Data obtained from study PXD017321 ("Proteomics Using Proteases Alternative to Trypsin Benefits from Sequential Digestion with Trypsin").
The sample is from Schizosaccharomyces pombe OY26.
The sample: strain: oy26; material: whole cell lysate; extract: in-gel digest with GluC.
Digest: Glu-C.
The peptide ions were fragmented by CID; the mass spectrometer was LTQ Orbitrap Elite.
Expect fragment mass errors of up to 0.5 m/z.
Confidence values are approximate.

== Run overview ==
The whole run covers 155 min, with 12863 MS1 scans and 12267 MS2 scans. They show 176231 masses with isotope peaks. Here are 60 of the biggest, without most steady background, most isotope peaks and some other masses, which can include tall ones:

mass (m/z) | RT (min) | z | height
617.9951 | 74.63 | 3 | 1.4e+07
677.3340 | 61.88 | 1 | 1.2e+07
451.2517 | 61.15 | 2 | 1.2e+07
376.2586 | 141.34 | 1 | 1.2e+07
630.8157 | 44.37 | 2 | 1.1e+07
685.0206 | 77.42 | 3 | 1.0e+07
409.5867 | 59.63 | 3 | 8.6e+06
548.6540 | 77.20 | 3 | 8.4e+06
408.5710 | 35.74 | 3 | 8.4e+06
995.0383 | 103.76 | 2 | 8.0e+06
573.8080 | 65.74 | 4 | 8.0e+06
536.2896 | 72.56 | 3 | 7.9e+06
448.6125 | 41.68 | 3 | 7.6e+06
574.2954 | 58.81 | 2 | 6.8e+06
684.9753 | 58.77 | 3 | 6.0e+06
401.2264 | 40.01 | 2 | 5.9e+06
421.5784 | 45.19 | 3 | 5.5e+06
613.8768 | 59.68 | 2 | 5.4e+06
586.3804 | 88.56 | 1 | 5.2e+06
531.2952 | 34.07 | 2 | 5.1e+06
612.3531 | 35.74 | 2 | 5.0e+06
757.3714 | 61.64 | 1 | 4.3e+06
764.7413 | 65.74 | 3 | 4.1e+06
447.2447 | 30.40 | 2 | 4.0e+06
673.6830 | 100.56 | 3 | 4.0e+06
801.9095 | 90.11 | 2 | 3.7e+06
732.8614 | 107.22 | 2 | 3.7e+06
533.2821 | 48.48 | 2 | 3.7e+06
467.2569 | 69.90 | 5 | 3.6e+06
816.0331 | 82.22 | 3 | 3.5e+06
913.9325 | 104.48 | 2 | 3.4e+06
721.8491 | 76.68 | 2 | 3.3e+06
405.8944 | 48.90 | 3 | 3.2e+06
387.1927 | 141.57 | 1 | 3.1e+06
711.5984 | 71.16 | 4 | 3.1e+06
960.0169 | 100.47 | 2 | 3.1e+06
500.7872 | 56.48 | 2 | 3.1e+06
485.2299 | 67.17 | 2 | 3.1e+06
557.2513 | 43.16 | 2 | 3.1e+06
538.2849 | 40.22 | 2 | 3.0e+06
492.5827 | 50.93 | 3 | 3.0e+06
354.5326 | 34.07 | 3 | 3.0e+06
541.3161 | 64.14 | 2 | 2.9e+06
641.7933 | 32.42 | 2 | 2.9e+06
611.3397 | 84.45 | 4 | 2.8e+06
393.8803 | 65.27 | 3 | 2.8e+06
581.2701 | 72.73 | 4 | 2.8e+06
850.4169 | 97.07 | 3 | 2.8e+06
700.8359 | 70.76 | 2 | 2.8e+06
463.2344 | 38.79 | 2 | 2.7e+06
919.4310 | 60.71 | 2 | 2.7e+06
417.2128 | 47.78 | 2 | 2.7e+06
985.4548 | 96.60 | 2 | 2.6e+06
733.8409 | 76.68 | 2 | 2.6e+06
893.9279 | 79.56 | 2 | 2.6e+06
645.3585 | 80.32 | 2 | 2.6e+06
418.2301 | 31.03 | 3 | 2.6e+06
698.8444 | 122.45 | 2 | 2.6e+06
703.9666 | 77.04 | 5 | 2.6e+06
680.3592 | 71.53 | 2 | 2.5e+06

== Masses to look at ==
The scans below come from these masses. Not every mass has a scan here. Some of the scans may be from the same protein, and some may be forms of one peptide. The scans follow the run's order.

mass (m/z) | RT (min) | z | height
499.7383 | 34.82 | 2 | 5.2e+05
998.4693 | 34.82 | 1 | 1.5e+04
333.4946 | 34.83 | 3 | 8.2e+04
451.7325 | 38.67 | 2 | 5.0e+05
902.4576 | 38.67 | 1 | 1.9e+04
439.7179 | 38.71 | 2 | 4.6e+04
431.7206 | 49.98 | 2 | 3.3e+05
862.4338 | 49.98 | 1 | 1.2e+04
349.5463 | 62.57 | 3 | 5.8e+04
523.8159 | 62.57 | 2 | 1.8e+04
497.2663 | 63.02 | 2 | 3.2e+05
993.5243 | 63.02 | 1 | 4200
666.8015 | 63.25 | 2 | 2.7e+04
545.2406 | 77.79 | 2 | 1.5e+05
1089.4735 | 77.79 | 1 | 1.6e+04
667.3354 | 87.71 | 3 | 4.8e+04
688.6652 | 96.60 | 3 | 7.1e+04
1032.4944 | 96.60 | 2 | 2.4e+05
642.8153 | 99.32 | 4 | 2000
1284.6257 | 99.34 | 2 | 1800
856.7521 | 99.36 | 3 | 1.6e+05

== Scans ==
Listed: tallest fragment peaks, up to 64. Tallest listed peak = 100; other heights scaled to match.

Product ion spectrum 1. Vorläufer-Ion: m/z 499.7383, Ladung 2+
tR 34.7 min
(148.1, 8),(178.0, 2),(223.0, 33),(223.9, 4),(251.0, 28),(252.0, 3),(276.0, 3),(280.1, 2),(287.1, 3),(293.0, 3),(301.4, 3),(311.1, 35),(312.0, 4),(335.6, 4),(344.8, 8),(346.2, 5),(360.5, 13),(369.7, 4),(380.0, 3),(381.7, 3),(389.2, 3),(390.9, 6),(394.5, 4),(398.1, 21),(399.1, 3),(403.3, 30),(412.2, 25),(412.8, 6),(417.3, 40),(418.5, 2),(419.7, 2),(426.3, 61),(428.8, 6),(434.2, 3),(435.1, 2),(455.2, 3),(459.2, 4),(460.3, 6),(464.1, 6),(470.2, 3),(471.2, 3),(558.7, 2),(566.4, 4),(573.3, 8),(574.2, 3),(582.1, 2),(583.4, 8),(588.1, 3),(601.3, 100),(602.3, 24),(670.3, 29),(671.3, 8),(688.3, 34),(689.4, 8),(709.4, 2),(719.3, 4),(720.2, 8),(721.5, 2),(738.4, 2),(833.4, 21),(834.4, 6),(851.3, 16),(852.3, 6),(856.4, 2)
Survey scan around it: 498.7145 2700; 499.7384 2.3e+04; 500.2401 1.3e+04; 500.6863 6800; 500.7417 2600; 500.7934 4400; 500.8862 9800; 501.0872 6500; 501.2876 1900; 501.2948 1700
Interpretation: AAHHAISYE, confident, 99%
Peak labels:
y1 148.1
b3 280.1
y2-H2O 293.0
y2 311.1
b7^2 344.8
y6^2 360.5
a4 389.2
y3 398.1
b4 417.3
b4+i 418.5
b8^2 426.3
b5-H2O 470.2
a6 573.3
b6-H2O 583.4
b6 601.3
b6+i 602.3
b7-H2O 670.3
b7-H2O+i 671.3
b7 688.3
b7+i 689.4
y6 719.3
b8-H2O 833.4
b8-H2O+i 834.4
b8 851.3
b8+i 852.3
y7 856.4

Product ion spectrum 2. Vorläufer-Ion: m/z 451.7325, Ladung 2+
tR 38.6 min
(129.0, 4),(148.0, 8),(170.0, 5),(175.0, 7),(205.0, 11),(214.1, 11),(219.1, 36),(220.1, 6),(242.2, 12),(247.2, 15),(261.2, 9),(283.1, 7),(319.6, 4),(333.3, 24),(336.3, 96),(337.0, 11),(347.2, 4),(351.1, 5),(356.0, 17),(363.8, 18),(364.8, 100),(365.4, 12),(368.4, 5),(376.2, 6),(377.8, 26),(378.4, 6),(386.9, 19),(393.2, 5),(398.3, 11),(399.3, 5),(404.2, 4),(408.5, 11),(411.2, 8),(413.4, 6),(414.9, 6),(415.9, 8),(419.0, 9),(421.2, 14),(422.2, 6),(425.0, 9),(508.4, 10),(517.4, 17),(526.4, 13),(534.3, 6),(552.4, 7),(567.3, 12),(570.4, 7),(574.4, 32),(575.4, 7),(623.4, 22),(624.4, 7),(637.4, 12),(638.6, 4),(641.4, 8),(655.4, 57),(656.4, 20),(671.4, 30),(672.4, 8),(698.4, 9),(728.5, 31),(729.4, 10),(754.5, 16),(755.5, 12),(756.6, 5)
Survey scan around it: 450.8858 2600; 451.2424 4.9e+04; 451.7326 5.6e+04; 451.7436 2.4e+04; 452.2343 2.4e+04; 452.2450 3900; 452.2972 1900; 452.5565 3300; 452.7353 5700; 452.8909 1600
Interpretation: SSGPGALKGE, confident, 99%
Peak labels:
y1 148.0
b2 175.0
y2 205.0
b3-H2O 214.1
y3 333.3
y7^2 336.3
y8^2 364.8
y9^2 408.5
y5 517.4
b7-H2O 552.4
b7 570.4
y6 574.4
y6+i 575.4
y7 671.4
y7+i 672.4
b8 698.4
y8 728.5
y8+i 729.4

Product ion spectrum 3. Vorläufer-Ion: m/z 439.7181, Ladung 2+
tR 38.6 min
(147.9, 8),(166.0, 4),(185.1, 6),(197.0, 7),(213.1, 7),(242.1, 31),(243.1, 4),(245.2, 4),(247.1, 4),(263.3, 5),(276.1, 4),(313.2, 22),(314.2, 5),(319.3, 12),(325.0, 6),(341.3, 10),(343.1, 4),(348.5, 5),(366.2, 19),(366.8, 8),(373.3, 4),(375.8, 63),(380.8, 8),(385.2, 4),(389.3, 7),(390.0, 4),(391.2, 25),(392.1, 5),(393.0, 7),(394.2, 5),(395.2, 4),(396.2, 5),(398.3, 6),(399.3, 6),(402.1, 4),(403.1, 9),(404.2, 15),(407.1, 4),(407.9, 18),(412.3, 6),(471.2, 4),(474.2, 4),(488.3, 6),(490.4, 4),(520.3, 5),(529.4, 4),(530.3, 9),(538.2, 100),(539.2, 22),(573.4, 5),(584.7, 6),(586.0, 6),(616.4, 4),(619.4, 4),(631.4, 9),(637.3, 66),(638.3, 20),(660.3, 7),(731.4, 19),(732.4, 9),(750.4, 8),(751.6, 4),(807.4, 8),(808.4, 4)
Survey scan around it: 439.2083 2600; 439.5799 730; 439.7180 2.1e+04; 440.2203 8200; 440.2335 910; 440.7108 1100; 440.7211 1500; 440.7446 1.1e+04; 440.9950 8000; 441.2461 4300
Interpretation: AGLVM[+15.9949]KDE, confident, 99%
Peak labels:
b3 242.1
y2-H2O 245.2
a4 313.2
y5^2 319.3
b4 341.3
y3-H2O 373.3
y6^2 375.8
y3 391.2
y3+i 392.1
y7^2 404.2
b5 488.3
y4-H2O 520.3
y4 538.2
y4+i 539.2
b6 616.4
y5 637.3
y5+i 638.3
b7 731.4
y6 750.4
y7 807.4
y7+i 808.4

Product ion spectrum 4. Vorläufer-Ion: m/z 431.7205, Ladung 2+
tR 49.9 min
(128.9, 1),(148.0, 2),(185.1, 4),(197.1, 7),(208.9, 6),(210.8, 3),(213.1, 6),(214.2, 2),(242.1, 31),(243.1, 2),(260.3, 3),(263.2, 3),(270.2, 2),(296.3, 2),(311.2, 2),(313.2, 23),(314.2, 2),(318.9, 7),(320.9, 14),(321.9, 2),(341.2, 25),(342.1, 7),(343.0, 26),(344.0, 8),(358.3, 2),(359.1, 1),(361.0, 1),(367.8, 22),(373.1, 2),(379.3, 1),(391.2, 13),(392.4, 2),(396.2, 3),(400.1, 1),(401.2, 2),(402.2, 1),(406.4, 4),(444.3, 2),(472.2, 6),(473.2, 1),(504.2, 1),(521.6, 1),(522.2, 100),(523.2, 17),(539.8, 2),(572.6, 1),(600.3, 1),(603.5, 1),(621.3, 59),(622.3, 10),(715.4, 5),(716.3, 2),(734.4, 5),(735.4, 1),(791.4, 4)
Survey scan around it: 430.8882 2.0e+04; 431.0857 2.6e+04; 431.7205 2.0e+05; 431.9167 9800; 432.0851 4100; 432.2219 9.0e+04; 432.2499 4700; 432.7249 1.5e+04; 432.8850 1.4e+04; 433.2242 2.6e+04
Against scan 3, the neutral mass is about 16.00 Da lighter. Recurring here: that scan's b3, b4 and y3. Shifted by that mass: that scan's b5 to 472.2, b7 to 715.4, y4 to 522.2, y5 to 621.3, y6 to 734.4.
Interpretation: AGLVMKDE, confident, 99%
Peak labels:
b3 242.1
y2 263.2
a4 313.2
b4 341.2
y6^2 367.8
y3-H2O 373.1
y3 391.2
y7^2 396.2
a5 444.3
b5 472.2
b5+i 473.2
y4 522.2
y4+i 523.2
y5 621.3
y5+i 622.3
b7 715.4
y6 734.4
y6+i 735.4
y7 791.4

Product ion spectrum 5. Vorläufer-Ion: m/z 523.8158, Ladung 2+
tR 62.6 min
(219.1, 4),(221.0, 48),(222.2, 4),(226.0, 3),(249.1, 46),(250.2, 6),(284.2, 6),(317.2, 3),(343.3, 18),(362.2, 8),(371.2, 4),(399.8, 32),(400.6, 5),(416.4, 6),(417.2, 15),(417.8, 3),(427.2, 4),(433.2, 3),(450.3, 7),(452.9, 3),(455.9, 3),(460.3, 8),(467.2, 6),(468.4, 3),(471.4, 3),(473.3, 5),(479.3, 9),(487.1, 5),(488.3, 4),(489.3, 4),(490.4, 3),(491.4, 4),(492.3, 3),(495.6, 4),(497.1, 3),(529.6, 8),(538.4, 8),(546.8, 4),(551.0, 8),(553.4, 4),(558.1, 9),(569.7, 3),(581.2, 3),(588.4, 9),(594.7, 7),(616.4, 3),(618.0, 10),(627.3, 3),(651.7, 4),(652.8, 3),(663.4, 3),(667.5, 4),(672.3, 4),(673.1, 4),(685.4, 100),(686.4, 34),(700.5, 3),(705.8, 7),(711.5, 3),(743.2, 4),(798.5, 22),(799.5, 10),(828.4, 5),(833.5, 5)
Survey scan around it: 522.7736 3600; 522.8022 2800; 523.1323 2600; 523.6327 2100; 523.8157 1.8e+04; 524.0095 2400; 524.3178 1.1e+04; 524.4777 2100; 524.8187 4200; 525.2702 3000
Interpretation: TFLPKLKAE, confident, 99%
Peak labels:
y2 219.1
a2 221.0
b2 249.1
y6^2 343.3
b3 362.2
y7^2 399.8
y4 460.3
y5 588.4
y6-H2O 667.5
y6 685.4
y6+i 686.4
b6 700.5
y7 798.5
y7+i 799.5
b7 828.4

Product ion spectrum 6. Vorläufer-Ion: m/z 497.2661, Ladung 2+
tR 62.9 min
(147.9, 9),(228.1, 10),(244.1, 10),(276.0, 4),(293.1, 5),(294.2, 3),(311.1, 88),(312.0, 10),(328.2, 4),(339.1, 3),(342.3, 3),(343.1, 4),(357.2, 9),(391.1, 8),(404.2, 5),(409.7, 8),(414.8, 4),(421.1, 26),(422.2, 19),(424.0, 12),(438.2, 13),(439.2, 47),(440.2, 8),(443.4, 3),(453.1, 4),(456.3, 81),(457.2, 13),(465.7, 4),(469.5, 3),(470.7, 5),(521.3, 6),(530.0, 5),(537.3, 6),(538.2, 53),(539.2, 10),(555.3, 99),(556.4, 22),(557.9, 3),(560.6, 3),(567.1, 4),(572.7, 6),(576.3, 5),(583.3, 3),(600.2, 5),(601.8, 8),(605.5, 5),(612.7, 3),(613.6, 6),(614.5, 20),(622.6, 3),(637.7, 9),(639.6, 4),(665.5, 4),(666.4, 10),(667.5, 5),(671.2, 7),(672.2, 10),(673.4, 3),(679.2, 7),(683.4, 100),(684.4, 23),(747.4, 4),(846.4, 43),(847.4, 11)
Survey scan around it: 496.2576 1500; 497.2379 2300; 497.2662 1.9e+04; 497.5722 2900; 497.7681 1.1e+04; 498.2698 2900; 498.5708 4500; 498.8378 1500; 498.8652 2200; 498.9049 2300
Interpretation: KDLVVQYE, confident, 99%
Peak labels:
y1 147.9
b2 244.1
y2-H2O 293.1
y2 311.1
b3-H2O 339.1
b3 357.2
y3-H2O 421.1
b4-H2O 438.2
y3 439.2
y3+i 440.2
b4 456.3
b4+i 457.2
b5-H2O 537.3
y4 538.2
y4+i 539.2
b5 555.3
b5+i 556.4
b6-H2O 665.5
b6-NH3 666.4
b6-NH3+i 667.5
b6 683.4
b6+i 684.4
b7 846.4

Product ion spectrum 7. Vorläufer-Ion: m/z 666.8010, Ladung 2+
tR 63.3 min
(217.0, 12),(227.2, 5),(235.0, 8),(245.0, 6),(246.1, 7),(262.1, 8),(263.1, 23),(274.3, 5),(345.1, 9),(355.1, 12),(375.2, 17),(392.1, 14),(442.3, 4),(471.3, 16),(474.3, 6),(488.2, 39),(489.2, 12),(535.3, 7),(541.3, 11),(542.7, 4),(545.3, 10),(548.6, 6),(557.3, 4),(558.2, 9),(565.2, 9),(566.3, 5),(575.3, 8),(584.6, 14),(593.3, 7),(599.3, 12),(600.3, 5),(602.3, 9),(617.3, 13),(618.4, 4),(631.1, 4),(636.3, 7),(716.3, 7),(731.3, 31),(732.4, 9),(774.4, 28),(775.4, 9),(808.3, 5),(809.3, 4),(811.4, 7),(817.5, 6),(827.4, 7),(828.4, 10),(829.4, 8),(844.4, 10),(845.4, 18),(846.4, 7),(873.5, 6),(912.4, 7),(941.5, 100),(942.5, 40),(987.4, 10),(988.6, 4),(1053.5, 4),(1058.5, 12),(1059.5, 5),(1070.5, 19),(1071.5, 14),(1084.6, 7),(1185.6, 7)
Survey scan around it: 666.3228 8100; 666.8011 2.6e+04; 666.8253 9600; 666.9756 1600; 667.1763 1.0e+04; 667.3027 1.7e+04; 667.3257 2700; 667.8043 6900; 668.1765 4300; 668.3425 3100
Interpretation: FDEPINEPEKD, confident, 99%
Peak labels:
a2 235.0
b2-NH3 246.1
y2 262.1
b2 263.1
b3 392.1
y4 488.2
b4 489.2
y10^2 593.3
y5-H2O 599.3
b5 602.3
y5 617.3
y5+i 618.4
b6 716.3
y6 731.3
y6+i 732.4
b7-NH3 828.4
y7 844.4
b7 845.4
b7+i 846.4
y8 941.5
y9 1070.5
b9 1071.5
y10 1185.6

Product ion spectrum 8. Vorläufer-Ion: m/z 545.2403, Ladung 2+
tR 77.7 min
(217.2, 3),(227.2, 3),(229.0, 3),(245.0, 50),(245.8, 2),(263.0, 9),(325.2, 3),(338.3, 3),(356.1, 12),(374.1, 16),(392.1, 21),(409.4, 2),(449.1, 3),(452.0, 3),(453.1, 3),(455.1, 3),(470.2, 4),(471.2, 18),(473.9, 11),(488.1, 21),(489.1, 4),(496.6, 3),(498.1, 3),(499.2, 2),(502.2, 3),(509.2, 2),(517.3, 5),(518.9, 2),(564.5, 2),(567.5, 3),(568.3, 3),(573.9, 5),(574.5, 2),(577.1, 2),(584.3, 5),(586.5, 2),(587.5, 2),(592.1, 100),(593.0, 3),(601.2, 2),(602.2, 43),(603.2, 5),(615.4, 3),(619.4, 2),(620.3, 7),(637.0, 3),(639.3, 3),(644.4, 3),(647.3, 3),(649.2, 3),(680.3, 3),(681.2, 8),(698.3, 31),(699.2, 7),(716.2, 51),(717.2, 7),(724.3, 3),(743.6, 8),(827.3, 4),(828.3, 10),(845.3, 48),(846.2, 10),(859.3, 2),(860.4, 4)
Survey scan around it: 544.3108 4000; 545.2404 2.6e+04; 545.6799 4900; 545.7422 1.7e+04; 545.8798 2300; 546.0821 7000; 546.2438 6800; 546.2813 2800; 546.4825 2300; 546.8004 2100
Compared with scan 7, this peptide measures about 243.12 Da lighter. Recurring here: that scan's b2, b3, b4, b5, b6 and b7. Shifted by that mass: that scan's y4 to 245.0 (y2 here), y6 to 488.1 (y4 here), y7 to 601.2 (y5 here), y8 to 698.3 (y6 here).
Interpretation: FDEPINEPE, confident, 99%
Peak labels:
y2 245.0
b2 263.0
y3-H2O 356.1
y3 or b3-H2O 374.1
b3 392.1
y4-H2O 470.2
b4-H2O or y4-NH3 471.2
y4 488.1
b4 489.1
y5 601.2
b5 602.2
b5+i 603.2
y6-H2O 680.3
y6-NH3 681.2
y6 698.3
b6 716.2
b6+i 717.2
b7-NH3 828.3
b7 845.3
b7+i 846.2

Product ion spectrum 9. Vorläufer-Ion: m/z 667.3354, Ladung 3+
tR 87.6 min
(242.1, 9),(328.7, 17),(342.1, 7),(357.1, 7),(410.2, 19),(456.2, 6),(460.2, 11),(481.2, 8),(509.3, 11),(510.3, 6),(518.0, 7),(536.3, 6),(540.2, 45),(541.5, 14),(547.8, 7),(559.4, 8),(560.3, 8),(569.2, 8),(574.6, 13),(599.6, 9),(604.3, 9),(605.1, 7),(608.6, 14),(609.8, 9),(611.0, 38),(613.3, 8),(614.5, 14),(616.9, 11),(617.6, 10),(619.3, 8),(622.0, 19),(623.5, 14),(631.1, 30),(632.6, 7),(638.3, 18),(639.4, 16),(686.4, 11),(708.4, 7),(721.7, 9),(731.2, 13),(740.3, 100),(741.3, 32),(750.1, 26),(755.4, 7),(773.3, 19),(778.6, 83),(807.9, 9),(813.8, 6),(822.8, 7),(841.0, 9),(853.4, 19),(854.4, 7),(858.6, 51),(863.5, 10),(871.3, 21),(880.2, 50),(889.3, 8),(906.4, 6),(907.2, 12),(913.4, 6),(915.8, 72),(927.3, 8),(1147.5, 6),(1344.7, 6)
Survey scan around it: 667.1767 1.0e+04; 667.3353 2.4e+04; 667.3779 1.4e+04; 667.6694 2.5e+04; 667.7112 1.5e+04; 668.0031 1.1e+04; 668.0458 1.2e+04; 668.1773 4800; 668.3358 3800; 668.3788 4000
Interpretation: GLNC[+57.0215]GGAYLKLLAEPTHGE, confident, 99%
Peak labels:
y3 342.1
y13^3 481.2
b10^2 518.0
y5 540.2
y10^2 547.8
b6 559.4
b11^2 574.6
b17^3 599.6
y11^2 604.3
y17^3 611.0
b7-NH3 613.3
b12-H2O^2 622.0
b12^2 631.1
y13^2 721.7
b14^2 731.2
y7 740.3
y7+i 741.3
y14^2 750.1
y15^2 778.6
y8 853.4
y8+i 854.4
y16^2 858.6
b9 906.4
y17^2 915.8
b18^2 927.3
b11 1147.5

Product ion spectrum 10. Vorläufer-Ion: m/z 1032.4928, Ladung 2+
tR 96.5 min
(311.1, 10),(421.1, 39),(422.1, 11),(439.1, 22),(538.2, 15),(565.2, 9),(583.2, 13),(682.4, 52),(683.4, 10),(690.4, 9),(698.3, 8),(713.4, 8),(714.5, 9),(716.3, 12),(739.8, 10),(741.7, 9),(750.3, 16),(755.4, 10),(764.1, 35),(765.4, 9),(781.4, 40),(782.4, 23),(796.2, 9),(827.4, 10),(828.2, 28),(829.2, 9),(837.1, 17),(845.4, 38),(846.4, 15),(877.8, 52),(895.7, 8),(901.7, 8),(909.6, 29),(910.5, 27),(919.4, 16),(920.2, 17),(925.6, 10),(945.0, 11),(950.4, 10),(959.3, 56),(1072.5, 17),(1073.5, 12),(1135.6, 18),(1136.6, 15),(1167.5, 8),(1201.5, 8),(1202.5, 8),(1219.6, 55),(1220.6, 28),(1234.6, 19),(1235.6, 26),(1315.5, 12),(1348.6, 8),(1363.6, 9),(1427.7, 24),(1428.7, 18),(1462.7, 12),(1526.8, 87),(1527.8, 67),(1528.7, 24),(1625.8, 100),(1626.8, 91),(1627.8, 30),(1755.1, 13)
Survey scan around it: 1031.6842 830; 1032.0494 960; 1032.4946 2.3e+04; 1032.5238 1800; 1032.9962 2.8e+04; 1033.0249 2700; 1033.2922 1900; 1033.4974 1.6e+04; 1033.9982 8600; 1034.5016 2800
Compared with scan 7, this peptide measures about 731.38 Da heavier. Recurring here: that scan's b6 and b7. Moved by the same mass: scan 7's y4 to 1219.6 (y10 here), y5 to 1348.6 (y11 here), y6 to 1462.7 (y12 here).
Interpretation: FDEPINEPEKDLVVQYE, confident, 99%
Peak labels:
y2 311.1
y3-H2O 421.1
y3-H2O+i 422.1
y3 439.1
y4 538.2
b6-H2O 698.3
b12^2 714.5
b6 716.3
y6 750.3
b13^2 764.1
b7-H2O 827.4
b7-NH3 or y14-H2O^2 828.2
y14^2 837.1
b7 845.4
b7+i 846.4
b15^2 877.8
y15^2 901.7
y16^2 or b16^2 959.3
y10-H2O 1201.5
y10-NH3 1202.5
y10 1219.6
y10+i 1220.6
y11 1348.6
b12 1427.7
b12+i 1428.7
y12 1462.7
b13 1526.8
b13+i 1527.8
b14 1625.8
b14+i 1626.8

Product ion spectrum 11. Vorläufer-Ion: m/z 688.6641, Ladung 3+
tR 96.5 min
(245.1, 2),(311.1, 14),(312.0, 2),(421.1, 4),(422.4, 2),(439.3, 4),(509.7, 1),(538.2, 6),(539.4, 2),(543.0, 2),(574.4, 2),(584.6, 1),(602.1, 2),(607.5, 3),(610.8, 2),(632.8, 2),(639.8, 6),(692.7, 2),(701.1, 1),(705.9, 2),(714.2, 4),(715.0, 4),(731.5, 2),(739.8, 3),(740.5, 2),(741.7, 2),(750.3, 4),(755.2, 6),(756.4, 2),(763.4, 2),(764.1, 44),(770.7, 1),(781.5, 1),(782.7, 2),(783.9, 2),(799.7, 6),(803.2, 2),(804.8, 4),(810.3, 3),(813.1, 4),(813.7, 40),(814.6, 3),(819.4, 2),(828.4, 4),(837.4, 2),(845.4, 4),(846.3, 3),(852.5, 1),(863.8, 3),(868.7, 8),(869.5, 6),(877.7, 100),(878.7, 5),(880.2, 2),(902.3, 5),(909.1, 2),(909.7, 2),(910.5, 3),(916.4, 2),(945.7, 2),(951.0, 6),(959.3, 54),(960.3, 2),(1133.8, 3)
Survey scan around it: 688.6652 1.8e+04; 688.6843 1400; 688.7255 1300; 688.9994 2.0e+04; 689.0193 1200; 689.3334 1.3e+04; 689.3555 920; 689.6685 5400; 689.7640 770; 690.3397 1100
Same neutral mass as scan 10, at another charge and at about the same time. Recurring here: scan 10's b7, b12^2, b13^2, b15^2, y2, y4 and y6.
Interpretation: FDEPINEPEKDLVVQYE, confident, 99%
Peak labels:
y2 311.1
y3-H2O 421.1
y4 538.2
y4+i 539.4
b12^2 714.2
y6 750.3
b13^2 764.1
b14^2 813.7
b7 845.4
b15-H2O^2 868.7
b15^2 877.7
y16^2 or b16^2 959.3

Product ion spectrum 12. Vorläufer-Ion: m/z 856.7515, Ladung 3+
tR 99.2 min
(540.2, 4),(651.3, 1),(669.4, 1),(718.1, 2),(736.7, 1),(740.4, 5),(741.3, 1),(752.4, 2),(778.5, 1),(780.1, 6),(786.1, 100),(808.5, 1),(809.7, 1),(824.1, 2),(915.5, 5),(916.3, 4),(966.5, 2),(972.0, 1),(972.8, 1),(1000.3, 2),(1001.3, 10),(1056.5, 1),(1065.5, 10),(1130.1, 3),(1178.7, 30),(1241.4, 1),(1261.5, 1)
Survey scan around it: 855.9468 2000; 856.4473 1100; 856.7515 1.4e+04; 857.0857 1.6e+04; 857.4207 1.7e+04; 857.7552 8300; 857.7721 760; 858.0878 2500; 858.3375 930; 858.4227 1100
Interpretation: VNPEEGLNC[+57.0215]GGAYLKLLAEPTHGE, probable, 90%
Peak labels:
y5 540.2
y7 740.4
y7+i 741.3
y22^3 786.1
y23^3 824.1
y9 966.5

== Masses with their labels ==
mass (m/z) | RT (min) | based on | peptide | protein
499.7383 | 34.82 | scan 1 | AAHHAISYE | cal1
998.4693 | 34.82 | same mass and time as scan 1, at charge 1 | AAHHAISYE | cal1
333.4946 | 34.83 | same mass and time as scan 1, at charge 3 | AAHHAISYE | cal1
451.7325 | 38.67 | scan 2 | SSGPGALKGE | cal1
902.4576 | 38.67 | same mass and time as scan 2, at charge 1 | SSGPGALKGE | cal1
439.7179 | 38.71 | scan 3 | AGLVM[+15.9949]KDE | cal1
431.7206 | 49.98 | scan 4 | AGLVMKDE | cal1
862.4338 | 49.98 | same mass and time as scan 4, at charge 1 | AGLVMKDE | cal1
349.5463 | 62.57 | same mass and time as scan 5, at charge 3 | TFLPKLKAE | cal1
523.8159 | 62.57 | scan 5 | TFLPKLKAE | cal1
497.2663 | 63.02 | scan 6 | KDLVVQYE | cal1
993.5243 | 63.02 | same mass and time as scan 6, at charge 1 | KDLVVQYE | cal1
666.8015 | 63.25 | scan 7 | FDEPINEPEKD | cal1
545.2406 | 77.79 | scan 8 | FDEPINEPE | cal1
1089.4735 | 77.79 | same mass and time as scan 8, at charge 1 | FDEPINEPE | cal1
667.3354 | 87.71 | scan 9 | GLNC[+57.0215]GGAYLKLLAEPTHGE | cal1
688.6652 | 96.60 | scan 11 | FDEPINEPEKDLVVQYE | cal1
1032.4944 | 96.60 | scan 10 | FDEPINEPEKDLVVQYE | cal1
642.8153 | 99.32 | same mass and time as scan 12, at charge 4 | VNPEEGLNC[+57.0215]GGAYLKLLAEPTHGE | cal1
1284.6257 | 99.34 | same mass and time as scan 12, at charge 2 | VNPEEGLNC[+57.0215]GGAYLKLLAEPTHGE | cal1
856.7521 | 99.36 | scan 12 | VNPEEGLNC[+57.0215]GGAYLKLLAEPTHGE | cal1

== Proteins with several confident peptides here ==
- Scans 1, 2, 3, 4, 5, 6, 7, 8, 9, 10, 11 and 12: 10 peptides of Calnexin homolog (cal1, P36581). These scans cover residues 80-147 and 420-428 of its 560 residues.